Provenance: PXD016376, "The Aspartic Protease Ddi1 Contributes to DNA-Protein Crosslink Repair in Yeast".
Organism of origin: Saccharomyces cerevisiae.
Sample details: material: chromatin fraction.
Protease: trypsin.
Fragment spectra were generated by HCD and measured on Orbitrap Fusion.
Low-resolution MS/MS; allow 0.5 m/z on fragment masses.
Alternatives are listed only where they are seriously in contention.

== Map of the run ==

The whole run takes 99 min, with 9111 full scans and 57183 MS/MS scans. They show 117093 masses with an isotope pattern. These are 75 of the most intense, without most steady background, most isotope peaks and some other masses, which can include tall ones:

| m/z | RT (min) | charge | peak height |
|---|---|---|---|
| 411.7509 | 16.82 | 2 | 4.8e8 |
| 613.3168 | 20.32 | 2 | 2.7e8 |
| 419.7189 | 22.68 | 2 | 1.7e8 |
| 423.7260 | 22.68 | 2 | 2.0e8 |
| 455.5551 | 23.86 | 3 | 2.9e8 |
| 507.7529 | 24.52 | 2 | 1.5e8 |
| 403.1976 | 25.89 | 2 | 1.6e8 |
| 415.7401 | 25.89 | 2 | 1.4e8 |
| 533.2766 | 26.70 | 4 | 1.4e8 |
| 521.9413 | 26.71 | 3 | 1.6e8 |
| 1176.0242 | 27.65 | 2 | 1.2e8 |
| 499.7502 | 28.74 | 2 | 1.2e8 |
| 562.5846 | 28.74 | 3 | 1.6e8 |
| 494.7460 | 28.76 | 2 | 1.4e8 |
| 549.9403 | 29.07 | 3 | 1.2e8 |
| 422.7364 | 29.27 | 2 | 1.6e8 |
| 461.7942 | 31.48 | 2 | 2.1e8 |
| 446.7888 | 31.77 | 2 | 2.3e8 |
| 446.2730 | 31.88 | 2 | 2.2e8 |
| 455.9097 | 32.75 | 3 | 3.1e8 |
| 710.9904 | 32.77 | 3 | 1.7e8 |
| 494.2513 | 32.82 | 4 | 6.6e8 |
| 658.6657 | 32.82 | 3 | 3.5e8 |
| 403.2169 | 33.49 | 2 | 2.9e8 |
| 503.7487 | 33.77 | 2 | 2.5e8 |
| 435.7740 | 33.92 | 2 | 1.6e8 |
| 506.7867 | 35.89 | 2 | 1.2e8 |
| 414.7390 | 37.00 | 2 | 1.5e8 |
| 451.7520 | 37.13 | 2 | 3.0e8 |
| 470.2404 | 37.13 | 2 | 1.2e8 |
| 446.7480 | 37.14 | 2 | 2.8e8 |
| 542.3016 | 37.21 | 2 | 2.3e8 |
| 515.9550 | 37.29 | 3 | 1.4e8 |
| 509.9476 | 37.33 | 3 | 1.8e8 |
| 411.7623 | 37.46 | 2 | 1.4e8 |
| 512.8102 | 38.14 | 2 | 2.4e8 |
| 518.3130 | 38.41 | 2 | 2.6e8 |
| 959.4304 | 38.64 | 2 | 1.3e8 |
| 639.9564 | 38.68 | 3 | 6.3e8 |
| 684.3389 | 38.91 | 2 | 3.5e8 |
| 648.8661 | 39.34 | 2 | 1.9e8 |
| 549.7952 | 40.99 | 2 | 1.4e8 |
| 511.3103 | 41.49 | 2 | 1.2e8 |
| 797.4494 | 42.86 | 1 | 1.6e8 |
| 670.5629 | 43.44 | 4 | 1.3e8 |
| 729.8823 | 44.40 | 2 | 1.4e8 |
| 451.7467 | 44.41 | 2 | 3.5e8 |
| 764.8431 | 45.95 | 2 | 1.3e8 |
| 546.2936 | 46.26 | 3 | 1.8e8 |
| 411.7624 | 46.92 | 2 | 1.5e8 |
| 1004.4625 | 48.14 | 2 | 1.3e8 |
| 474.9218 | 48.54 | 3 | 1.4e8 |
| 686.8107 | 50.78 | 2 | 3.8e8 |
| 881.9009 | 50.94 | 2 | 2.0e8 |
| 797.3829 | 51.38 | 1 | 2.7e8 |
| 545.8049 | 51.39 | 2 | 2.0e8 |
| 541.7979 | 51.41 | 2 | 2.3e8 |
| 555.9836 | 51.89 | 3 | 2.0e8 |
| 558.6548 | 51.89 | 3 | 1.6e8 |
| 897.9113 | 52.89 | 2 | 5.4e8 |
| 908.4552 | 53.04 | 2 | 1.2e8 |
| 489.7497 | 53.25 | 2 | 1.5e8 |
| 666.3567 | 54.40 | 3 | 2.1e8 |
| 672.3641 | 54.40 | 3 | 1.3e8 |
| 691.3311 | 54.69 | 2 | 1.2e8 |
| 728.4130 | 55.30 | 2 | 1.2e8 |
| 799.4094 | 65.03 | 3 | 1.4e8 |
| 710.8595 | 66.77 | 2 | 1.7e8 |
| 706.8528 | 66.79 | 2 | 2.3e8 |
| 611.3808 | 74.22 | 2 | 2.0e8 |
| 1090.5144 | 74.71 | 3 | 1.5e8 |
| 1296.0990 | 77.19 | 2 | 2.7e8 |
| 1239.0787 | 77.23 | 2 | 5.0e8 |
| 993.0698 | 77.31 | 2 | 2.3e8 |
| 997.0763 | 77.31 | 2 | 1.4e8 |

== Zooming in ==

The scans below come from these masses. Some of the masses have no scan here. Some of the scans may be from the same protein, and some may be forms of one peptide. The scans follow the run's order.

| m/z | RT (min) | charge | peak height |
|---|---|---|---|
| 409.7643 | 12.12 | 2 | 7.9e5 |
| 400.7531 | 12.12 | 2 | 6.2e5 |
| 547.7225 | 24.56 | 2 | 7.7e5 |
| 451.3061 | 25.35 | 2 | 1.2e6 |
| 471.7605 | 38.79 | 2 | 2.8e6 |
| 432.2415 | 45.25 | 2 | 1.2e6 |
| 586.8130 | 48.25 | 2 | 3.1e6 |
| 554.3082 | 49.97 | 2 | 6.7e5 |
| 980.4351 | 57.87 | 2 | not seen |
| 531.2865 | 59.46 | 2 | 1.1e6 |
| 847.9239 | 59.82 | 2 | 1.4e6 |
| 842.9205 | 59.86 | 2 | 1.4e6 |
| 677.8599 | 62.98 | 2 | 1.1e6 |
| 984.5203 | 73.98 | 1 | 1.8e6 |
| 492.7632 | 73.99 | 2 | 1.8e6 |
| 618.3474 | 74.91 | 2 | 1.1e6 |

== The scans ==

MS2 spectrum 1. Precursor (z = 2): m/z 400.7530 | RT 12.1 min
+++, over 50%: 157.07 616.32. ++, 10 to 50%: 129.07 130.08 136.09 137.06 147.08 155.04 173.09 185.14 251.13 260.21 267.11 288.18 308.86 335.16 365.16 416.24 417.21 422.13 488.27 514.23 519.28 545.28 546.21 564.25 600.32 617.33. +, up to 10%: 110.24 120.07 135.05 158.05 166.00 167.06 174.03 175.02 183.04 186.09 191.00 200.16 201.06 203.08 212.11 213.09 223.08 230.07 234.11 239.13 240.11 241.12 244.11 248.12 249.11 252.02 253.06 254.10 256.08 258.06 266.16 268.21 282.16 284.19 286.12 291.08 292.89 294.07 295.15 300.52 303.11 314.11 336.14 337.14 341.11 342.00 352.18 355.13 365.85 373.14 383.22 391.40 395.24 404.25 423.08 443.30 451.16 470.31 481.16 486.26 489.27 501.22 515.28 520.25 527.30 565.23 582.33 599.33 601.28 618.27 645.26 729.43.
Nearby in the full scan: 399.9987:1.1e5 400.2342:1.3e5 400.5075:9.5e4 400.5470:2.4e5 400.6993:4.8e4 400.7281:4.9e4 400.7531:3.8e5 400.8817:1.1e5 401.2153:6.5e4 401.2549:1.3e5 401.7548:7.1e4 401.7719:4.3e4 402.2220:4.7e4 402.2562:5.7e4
Peptide call: ALAELRK
Assignment confidence: very high
Identified fragments: 129.07 = y1-H2O; 147.08 = y1; 157.07 = a2; 185.14 = b2; 256.08 = b3; 286.12 = y2-NH3; 303.11 = y2; 308.86 = y5 2+; 365.16 = y6 2+; 416.24 = y3; 527.30 = y4-H2O; 545.28 = y4; 599.33 = y5-NH3; 616.32 = y5; 617.33 = y5 isotope; 729.43 = y6

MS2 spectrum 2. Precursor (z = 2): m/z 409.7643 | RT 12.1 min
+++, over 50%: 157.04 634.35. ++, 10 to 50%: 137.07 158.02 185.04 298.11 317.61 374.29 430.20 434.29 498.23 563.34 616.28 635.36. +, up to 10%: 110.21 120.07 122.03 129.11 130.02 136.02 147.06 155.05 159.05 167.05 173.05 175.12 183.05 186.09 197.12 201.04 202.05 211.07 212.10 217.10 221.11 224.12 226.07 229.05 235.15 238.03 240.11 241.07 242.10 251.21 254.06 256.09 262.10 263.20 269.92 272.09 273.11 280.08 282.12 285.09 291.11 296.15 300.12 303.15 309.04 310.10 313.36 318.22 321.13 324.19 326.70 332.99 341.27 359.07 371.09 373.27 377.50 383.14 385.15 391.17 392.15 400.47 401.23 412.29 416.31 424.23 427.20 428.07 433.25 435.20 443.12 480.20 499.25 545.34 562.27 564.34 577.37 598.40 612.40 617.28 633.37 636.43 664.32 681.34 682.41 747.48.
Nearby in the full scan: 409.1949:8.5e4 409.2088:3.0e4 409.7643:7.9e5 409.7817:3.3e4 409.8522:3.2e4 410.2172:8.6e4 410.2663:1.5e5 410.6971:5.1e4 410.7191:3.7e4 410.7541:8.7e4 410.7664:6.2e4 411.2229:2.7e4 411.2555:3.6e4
Relative to scan 1, the neutral mass is about 18.02 Da heavier. Shared peaks include scan 1's b2 and b3. Moved by the same mass, divided by the ion's charge: scan 1's y2 to 321.13, y3 to 434.29, y4 to 563.34, y5 to 634.35, y5 2+ to 317.61.
Peptide call: ALAELR(+10.01)K(+8.01)
Assignment confidence: very high
Identified fragments: 137.07 = y1-H2O; 155.05 = y1; 157.04 = a2; 167.05 = b2-H2O; 185.04 = b2; 256.09 = b3; 303.15 = y2-H2O; 317.61 = y5 2+; 321.13 = y2; 374.29 = y6 2+; 385.15 = b4; 416.31 = y3-H2O; 434.29 = y3; 435.20 = y3 isotope; 480.20 = b5-H2O; 498.23 = b5; 499.25 = b5 isotope; 545.34 = y4-H2O; 563.34 = y4; 564.34 = y4 isotope; 616.28 = y5-H2O; 634.35 = y5; 635.36 = y5 isotope; 664.32 = b6; 747.48 = y6

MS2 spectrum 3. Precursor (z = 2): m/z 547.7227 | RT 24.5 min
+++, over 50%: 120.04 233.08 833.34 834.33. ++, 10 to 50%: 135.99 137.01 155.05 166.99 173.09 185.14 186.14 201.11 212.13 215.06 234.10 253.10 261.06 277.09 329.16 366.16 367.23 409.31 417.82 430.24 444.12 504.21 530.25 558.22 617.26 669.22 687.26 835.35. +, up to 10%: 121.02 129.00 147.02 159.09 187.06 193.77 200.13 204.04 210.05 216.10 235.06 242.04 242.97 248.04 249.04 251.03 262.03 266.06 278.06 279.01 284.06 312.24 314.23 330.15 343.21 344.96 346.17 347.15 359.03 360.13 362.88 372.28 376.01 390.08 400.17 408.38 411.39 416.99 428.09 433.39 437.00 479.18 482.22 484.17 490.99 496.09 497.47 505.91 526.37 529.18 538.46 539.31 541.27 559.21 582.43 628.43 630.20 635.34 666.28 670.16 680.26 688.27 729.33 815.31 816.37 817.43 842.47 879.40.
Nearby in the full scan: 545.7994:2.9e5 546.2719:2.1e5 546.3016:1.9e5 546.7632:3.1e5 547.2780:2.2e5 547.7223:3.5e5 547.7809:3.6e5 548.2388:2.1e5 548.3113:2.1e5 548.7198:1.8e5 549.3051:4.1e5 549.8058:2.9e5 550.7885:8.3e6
Peptide call: EMFENC(+57.02)EK(+8.01)
Assignment confidence: very high
Identified fragments: 120.04 = imm. F; 155.05 = y1; 233.08 = a2; 242.97 = b2-H2O; 261.06 = b2; 284.06 = y2; 390.08 = b3-H2O; 417.82 = y6 2+; 444.12 = y3; 558.22 = y4; 559.21 = y4 isotope; 669.22 = y5-H2O; 687.26 = y5; 688.27 = y5 isotope; 816.37 = y6-H2O; 834.33 = y6; 835.35 = y6 isotope

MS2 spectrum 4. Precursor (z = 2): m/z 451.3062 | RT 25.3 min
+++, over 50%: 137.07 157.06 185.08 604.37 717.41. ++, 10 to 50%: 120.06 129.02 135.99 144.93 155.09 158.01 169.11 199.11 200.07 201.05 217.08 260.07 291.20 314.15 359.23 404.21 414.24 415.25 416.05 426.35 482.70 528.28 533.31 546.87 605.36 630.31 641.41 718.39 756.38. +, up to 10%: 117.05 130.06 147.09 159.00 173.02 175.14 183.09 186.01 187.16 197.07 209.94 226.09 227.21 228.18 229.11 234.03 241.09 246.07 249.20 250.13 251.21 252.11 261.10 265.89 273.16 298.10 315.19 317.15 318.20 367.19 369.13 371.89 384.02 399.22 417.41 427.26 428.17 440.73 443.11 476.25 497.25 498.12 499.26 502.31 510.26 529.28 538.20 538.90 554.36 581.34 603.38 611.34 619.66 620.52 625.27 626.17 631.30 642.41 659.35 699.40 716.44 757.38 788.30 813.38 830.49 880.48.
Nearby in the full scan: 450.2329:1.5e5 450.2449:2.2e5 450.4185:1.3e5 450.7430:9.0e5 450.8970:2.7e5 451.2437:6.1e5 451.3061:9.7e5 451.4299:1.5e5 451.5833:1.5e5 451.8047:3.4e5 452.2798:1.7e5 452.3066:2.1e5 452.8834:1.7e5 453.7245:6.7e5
Peptide call: ALIAEIK(+8.01)K(+8.01)
Assignment confidence: low
Not ruled out: ALLAEIK(+8.01)K(+8.01) (low)
Identified fragments under the best match: 137.07 = y1-H2O; 155.09 = y1; 157.06 = a2; 185.08 = b2; 273.16 = y2-H2O; 291.20 = y2; 298.10 = b3; 359.23 = y6 2+; 369.13 = b4; 404.21 = y3; 533.31 = y4; 604.37 = y5; 605.36 = y5 isotope; 611.34 = b6; 699.40 = y6-H2O; 717.41 = y6; 718.39 = y6 isotope; 830.49 = y7

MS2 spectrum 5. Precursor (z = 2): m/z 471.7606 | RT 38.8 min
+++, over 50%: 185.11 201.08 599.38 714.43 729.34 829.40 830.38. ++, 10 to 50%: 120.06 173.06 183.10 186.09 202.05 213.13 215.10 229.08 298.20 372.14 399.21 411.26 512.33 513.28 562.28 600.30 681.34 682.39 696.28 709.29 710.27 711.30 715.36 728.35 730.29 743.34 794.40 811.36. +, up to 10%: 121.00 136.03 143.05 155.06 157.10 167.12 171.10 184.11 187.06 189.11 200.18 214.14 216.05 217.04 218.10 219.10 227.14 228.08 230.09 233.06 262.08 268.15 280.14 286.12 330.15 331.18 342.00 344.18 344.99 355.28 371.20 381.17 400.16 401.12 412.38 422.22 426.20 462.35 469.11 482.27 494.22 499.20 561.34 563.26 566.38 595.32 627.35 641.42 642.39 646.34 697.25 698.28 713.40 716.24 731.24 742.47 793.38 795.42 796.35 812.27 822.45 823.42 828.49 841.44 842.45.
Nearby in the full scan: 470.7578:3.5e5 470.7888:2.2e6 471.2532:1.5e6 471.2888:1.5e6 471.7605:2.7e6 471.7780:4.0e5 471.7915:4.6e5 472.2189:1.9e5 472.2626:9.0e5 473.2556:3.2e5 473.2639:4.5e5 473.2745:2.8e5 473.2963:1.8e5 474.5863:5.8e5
Peptide call: LDDSTLLR(+10.01)
Assignment confidence: very high
Identified fragments: 167.12 = y1-H2O; 185.11 = y1; 201.08 = a2; 229.08 = b2; 280.14 = y2-H2O; 298.20 = y2; 344.18 = b3; 411.26 = y3; 412.38 = y3 isotope; 512.33 = y4; 513.28 = y4 isotope; 599.38 = y5; 600.30 = y5 isotope; 627.35 = b6-H2O; 714.43 = y6; 715.36 = y6 isotope; 811.36 = y7-H2O; 829.40 = y7; 830.38 = y7 isotope

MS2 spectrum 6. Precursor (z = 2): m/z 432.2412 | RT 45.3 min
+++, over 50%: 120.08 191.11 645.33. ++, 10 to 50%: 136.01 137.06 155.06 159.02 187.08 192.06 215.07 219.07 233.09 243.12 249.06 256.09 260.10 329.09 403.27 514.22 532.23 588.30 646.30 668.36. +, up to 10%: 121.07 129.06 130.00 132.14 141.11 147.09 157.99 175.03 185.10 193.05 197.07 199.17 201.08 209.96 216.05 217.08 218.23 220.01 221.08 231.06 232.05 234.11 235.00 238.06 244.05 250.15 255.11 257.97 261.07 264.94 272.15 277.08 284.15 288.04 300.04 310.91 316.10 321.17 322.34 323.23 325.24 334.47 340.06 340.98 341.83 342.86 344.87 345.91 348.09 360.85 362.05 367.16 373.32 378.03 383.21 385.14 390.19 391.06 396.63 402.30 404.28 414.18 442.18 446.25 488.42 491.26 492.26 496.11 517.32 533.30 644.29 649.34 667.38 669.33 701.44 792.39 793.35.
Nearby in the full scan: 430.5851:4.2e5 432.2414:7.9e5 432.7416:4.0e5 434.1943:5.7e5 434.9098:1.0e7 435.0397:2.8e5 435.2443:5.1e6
Peptide call: AFLEFTK(+8.01)
Assignment confidence: very high
Identified fragments: 120.08 = imm. F; 155.06 = y1; 191.11 = a2; 201.08 = b2-H2O; 219.07 = b2; 256.09 = y2; 403.27 = y3; 404.28 = y3 isotope; 514.22 = y4-H2O; 532.23 = y4; 533.30 = y4 isotope; 645.33 = y5; 646.30 = y5 isotope; 792.39 = y6; 793.35 = y6 isotope

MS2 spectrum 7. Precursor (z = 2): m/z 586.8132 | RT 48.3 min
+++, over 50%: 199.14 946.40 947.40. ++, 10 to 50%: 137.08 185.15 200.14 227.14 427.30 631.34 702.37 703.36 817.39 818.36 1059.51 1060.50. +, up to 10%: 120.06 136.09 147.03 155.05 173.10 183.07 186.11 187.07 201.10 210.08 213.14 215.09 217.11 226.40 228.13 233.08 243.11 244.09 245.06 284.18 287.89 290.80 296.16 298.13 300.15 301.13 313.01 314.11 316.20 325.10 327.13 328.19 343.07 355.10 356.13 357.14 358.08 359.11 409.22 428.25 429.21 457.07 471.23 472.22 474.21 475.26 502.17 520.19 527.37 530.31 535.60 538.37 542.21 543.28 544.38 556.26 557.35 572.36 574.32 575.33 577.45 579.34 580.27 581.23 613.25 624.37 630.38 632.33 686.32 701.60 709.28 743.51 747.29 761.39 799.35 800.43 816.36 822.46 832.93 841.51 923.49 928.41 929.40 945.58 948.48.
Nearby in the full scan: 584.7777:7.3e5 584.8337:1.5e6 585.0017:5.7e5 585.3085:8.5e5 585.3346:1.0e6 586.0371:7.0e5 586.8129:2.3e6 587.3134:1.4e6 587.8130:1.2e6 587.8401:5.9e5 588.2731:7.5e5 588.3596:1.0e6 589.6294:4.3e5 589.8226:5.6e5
Peptide call: LLEDAGFIER(+10.01)
Assignment confidence: very high
Identified fragments: 120.06 = imm. F; 185.15 = y1; 199.14 = a2; 227.14 = b2; 296.16 = y2-H2O; 314.11 = y2; 356.13 = b3; 427.30 = y3; 428.25 = y3 isotope; 471.23 = b4; 542.21 = b5; 556.26 = y4-H2O; 574.32 = y4; 631.34 = y5; 632.33 = y5 isotope; 702.37 = y6; 703.36 = y6 isotope; 799.35 = y7-H2O; 817.39 = y7; 818.36 = y7 isotope; 841.51 = b8-H2O; 928.41 = y8-H2O; 946.40 = y8; 947.40 = y8 isotope; 1059.51 = y9; 1060.50 = y9 isotope

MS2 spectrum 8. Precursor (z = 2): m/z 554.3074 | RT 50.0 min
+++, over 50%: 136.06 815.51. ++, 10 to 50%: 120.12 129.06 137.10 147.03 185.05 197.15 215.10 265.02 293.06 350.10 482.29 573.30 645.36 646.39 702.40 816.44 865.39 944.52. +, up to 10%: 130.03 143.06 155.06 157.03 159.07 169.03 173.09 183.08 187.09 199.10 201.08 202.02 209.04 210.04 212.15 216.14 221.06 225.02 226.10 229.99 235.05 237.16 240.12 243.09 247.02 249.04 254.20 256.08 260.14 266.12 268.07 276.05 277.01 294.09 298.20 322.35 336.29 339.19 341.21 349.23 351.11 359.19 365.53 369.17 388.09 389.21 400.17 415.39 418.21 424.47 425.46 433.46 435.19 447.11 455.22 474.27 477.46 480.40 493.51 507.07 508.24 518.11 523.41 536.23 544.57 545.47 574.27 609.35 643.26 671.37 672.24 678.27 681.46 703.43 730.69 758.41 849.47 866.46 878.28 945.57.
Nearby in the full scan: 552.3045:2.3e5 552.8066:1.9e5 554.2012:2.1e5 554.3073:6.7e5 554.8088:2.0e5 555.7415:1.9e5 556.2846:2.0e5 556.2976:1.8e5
Peptide call: YEGIYLIAR(+10.01)
Assignment confidence: very high
Identified fragments: 185.05 = y1; 256.08 = y2; 265.02 = a2; 293.06 = b2; 350.10 = b3; 351.11 = b3 isotope; 369.17 = y3; 482.29 = y4; 545.47 = prec-H2O 2+; 645.36 = y5; 646.39 = y5 isotope; 758.41 = y6; 815.51 = y7; 816.44 = y7 isotope; 944.52 = y8; 945.57 = y8 isotope

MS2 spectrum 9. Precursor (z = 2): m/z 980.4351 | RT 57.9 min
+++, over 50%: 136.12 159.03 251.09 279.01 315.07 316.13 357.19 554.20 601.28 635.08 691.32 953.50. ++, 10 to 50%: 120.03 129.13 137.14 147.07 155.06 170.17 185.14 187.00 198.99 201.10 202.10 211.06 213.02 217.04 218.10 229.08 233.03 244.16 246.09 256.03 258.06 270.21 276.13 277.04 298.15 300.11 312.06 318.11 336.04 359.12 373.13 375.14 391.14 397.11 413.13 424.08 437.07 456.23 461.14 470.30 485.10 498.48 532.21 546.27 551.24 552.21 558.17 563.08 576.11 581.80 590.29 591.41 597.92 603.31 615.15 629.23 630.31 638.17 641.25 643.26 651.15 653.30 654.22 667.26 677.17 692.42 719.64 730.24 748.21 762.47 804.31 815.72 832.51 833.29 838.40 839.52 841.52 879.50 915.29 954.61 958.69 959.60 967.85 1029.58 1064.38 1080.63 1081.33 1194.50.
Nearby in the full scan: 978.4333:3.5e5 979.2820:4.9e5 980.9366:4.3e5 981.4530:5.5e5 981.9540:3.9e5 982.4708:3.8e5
Peptide call: DYGTDTILQDFHYDEK
Assignment confidence: very high
Identified fragments: 120.03 = imm. F; 129.13 = y1-H2O; 136.12 = imm. Y; 147.07 = y1; 251.09 = a2; 276.13 = y2; 279.01 = b2; 318.11 = b3-H2O; 336.04 = b3; 391.14 = y3; 437.07 = b4; 552.21 = b5; 554.20 = y4; 597.92 = y9 2+; 653.30 = b6; 691.32 = y5; 692.42 = y5 isotope; 762.47 = y12 2+; 838.40 = y6; 841.52 = y14 2+; 879.50 = b8; 953.50 = y7; 954.61 = y7 isotope; 1064.38 = y8-NH3; 1081.33 = y8; 1194.50 = y9

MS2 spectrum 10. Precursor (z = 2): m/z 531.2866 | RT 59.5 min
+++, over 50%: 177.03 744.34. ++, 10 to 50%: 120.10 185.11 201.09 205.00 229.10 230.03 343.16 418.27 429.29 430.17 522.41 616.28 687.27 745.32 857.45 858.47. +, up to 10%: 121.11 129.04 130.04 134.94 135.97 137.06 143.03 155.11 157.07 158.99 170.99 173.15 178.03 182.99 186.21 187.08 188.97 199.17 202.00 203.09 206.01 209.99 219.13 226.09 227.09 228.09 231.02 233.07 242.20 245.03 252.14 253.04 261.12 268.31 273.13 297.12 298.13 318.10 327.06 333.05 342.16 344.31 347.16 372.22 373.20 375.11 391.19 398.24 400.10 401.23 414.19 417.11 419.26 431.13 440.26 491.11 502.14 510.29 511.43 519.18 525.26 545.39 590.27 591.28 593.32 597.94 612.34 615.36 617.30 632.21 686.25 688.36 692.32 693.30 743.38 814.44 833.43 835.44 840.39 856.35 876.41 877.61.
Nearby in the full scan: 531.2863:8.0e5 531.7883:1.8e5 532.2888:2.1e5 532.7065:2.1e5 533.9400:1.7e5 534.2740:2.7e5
Peptide call: GFLGAWGFAK(+8.01)
Assignment confidence: very high
Identified fragments: 120.10 = imm. F; 137.06 = y1-H2O; 155.11 = y1; 158.99 = imm. W; 177.03 = a2; 187.08 = b2-H2O; 205.00 = b2; 226.09 = y2; 318.10 = b3; 347.16 = a4; 373.20 = y3; 375.11 = b4; 429.29 = y8 2+; 430.17 = y4; 431.13 = y4 isotope; 522.41 = prec-H2O 2+; 616.28 = y5; 617.30 = y5 isotope; 632.21 = b6; 687.27 = y6; 688.36 = y6 isotope; 744.34 = y7; 745.32 = y7 isotope; 840.39 = y8-NH3; 857.45 = y8; 858.47 = y8 isotope

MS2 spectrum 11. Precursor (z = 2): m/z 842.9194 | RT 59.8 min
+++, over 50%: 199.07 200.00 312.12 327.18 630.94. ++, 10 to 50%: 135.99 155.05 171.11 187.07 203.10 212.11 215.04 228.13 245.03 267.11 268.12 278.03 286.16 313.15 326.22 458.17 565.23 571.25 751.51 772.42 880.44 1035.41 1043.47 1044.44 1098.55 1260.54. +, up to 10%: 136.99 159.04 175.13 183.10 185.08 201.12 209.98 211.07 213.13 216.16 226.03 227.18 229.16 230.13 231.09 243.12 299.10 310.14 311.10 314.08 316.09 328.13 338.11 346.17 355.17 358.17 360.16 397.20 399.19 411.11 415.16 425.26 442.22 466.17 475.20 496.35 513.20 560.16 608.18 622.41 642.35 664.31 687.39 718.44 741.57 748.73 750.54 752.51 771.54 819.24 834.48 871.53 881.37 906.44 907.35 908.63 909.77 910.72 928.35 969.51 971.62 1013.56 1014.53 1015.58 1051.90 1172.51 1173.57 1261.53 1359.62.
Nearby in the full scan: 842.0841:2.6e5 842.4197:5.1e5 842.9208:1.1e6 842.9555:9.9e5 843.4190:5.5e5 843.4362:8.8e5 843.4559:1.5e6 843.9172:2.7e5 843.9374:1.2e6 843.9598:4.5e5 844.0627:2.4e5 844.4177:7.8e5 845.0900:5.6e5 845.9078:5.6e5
Peptide call: NLVWEYESVVQYR
Assignment confidence: very high
Identified fragments: 135.99 = imm. Y; 159.04 = imm. W; 175.13 = y1; 228.13 = b2; 299.10 = a3; 310.14 = b3-NH3; 327.18 = b3; 338.11 = y2; 466.17 = y3; 496.35 = b4-NH3; 513.20 = b4; 565.23 = y4; 642.35 = b5; 664.31 = y5; 751.51 = y6; 752.51 = y6 isotope; 880.44 = y7; 881.37 = y7 isotope; 906.44 = a7; 1043.47 = y8; 1044.44 = y8 isotope; 1172.51 = y9; 1173.57 = y9 isotope

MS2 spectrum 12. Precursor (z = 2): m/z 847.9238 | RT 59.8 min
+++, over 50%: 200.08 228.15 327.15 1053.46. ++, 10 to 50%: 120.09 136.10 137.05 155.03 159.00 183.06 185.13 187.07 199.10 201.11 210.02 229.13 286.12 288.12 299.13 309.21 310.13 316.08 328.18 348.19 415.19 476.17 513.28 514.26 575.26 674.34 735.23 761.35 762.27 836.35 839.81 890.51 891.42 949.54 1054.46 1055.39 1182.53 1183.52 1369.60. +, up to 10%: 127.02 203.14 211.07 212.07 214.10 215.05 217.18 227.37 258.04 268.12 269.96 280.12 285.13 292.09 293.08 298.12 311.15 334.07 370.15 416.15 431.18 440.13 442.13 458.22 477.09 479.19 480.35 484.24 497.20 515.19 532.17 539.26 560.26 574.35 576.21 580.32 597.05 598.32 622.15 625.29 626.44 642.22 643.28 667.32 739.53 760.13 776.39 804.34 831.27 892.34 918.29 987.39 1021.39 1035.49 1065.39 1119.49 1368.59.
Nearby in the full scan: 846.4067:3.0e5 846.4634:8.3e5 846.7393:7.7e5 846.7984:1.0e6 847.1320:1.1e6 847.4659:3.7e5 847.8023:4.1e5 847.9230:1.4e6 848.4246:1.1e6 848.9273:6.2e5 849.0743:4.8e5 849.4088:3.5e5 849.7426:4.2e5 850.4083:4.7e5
Against scan 11, this peptide measures about 10.01 Da heavier. The peaks in common include scan 11's b2, b3, b4 and b5. Shifted by that mass: that scan's y1 to 185.13, y2 to 348.19, y3 to 476.17, y4 to 575.26, y5 to 674.34.
Peptide call: NLVWEYESVVQYR(+10.01)
Assignment confidence: very high
Identified fragments: 136.10 = imm. Y; 159.00 = imm. W; 185.13 = y1; 200.08 = a2; 210.02 = b2-H2O; 228.15 = b2; 299.13 = a3; 309.21 = b3-H2O; 310.13 = b3-NH3; 327.15 = b3; 348.19 = y2; 458.22 = y3-H2O; 476.17 = y3; 477.09 = y3 isotope; 513.28 = b4; 575.26 = y4; 576.21 = y4 isotope; 625.29 = b5-NH3; 642.22 = b5; 674.34 = y5; 761.35 = y6; 762.27 = y6 isotope; 890.51 = y7; 891.42 = y7 isotope; 1021.39 = b8; 1035.49 = y8-H2O; 1053.46 = y8; 1182.53 = y9; 1183.52 = y9 isotope; 1368.59 = y10

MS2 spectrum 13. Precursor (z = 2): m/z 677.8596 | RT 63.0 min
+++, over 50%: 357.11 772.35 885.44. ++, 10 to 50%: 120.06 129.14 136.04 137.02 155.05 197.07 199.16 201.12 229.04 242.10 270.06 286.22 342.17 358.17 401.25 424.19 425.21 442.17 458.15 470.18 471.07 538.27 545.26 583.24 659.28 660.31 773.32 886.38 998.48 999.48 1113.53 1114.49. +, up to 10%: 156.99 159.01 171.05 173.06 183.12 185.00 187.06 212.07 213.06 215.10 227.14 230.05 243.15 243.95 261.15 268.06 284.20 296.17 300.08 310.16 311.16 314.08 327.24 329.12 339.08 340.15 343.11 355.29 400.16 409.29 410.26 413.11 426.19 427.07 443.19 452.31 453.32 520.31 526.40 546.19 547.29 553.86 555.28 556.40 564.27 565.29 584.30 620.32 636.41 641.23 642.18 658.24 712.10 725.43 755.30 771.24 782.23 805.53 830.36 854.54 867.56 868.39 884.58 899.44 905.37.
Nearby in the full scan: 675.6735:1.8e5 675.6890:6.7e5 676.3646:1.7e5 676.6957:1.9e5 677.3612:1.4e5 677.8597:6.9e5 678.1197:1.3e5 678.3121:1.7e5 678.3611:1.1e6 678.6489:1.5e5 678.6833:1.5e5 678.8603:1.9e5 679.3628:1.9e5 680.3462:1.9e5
Peptide call: GALDLILNSGMDK(+8.01)
Assignment confidence: very high
Identified fragments: 129.14 = b2; 155.05 = y1; 242.10 = b3; 270.06 = y2; 329.12 = a4; 339.08 = b4-H2O; 357.11 = b4; 358.17 = b4 isotope; 401.25 = y3; 442.17 = a5; 458.15 = y4; 470.18 = b5; 471.07 = b5 isotope; 545.26 = y5; 546.19 = y5 isotope; 555.28 = a6; 583.24 = b6; 584.30 = b6 isotope; 641.23 = y6-H2O; 642.18 = y6-NH3; 659.28 = y6; 660.31 = y6 isotope; 755.30 = y7-NH3; 772.35 = y7; 773.32 = y7 isotope; 868.39 = y8-NH3; 885.44 = y8; 886.38 = y8 isotope; 998.48 = y9; 999.48 = y9 isotope; 1113.53 = y10; 1114.49 = y10 isotope

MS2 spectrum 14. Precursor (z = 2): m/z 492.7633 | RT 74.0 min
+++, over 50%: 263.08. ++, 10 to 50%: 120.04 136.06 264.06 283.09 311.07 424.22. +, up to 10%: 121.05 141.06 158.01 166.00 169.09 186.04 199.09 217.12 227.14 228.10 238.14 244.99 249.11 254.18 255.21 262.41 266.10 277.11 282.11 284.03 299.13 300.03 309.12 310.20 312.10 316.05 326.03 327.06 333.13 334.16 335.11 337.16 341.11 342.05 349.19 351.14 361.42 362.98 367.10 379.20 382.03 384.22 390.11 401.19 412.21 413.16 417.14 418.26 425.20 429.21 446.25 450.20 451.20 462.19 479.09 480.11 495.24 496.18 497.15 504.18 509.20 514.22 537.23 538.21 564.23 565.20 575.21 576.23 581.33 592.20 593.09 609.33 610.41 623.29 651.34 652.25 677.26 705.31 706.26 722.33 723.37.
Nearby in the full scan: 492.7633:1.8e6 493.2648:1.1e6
Peptide call: FYIINAPF
Assignment confidence: very high
Identified fragments: 136.06 = imm. Y; 166.00 = y1; 263.08 = y2; 283.09 = a2; 311.07 = b2; 334.16 = y3; 424.22 = b3; 425.20 = b3 isotope; 537.23 = b4; 651.34 = b5; 652.25 = b5 isotope; 705.31 = b6-NH3; 706.26 = b6-NH3 isotope; 722.33 = b6; 723.37 = b6 isotope

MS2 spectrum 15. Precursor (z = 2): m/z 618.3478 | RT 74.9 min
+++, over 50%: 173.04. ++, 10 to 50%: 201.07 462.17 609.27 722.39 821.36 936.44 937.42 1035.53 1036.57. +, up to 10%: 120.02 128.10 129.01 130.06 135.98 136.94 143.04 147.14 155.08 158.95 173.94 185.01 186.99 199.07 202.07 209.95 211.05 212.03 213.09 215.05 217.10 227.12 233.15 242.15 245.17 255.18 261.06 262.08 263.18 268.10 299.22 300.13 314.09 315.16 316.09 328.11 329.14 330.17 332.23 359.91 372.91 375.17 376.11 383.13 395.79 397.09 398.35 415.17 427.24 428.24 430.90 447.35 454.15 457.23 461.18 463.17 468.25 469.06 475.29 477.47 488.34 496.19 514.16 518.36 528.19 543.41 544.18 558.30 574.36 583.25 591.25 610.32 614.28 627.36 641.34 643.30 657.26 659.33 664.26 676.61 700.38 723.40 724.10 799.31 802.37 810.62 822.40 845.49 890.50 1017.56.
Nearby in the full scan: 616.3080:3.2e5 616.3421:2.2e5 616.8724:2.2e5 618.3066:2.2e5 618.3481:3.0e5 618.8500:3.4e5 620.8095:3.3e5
Peptide call: SIVDVLFSLDK
Assignment confidence: very high
Identified fragments: 120.02 = imm. F; 130.06 = y1-NH3; 147.14 = y1; 173.04 = a2; 201.07 = b2; 262.08 = y2; 300.13 = b3; 375.17 = y3; 397.09 = b4-H2O; 415.17 = b4; 462.17 = y4; 463.17 = y4 isotope; 496.19 = b5-H2O; 591.25 = y5-H2O; 722.39 = y6; 723.40 = y6 isotope; 821.36 = y7; 822.40 = y7 isotope; 936.44 = y8; 937.42 = y8 isotope; 1035.53 = y9; 1036.57 = y9 isotope

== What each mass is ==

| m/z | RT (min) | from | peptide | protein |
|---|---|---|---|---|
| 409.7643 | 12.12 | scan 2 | ALAELR(+10.01)K(+8.01) | SEC14 |
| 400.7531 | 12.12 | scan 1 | ALAELRK | SEC14 |
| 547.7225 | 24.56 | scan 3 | EMFENC(+57.02)EK(+8.01) | SEC14 |
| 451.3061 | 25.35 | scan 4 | ALIAEIK(+8.01)K(+8.01) (I or L uncertain) | RPL6A (or a close relative) |
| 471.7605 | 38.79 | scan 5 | LDDSTLLR(+10.01) | SEC14 (or a close relative) |
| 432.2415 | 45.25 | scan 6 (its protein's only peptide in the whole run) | AFLEFTK(+8.01) | YHI9 (rests on one peptide) |
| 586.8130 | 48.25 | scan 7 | LLEDAGFIER(+10.01) | SEC14 |
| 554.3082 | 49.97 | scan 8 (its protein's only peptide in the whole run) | YEGIYLIAR(+10.01) | MRP13 (rests on one peptide) |
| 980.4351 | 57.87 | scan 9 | DYGTDTILQDFHYDEK | SEC14 |
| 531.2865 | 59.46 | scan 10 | GFLGAWGFAK(+8.01) | RET3 |
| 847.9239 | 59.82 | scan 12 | NLVWEYESVVQYR(+10.01) | SEC14 |
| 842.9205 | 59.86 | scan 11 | NLVWEYESVVQYR | SEC14 |
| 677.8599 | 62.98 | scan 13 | GALDLILNSGMDK(+8.01) | RET3 |
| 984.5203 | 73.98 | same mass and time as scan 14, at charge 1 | FYIINAPF | SEC14 |
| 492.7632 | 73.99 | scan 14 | FYIINAPF | SEC14 |
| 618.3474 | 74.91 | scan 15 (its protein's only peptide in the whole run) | SIVDVLFSLDK | YIR035C (rests on one peptide) |

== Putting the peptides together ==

- Scans 1, 2, 3, 5, 7, 9, 11, 12 and 14: 7 peptides of SEC14 cytosolic factor (SEC14, P24280). These scans cover residues 36-60, 74-81, 85-100, 146-158 and 212-219 of its 304 residues. 1 of the peptides could also come from a close relative.
- Scans 10 and 13: 2 peptides of Coatomer subunit zeta (RET3, P53600). These scans cover residues 105-117 and 169-178 of its 189 residues.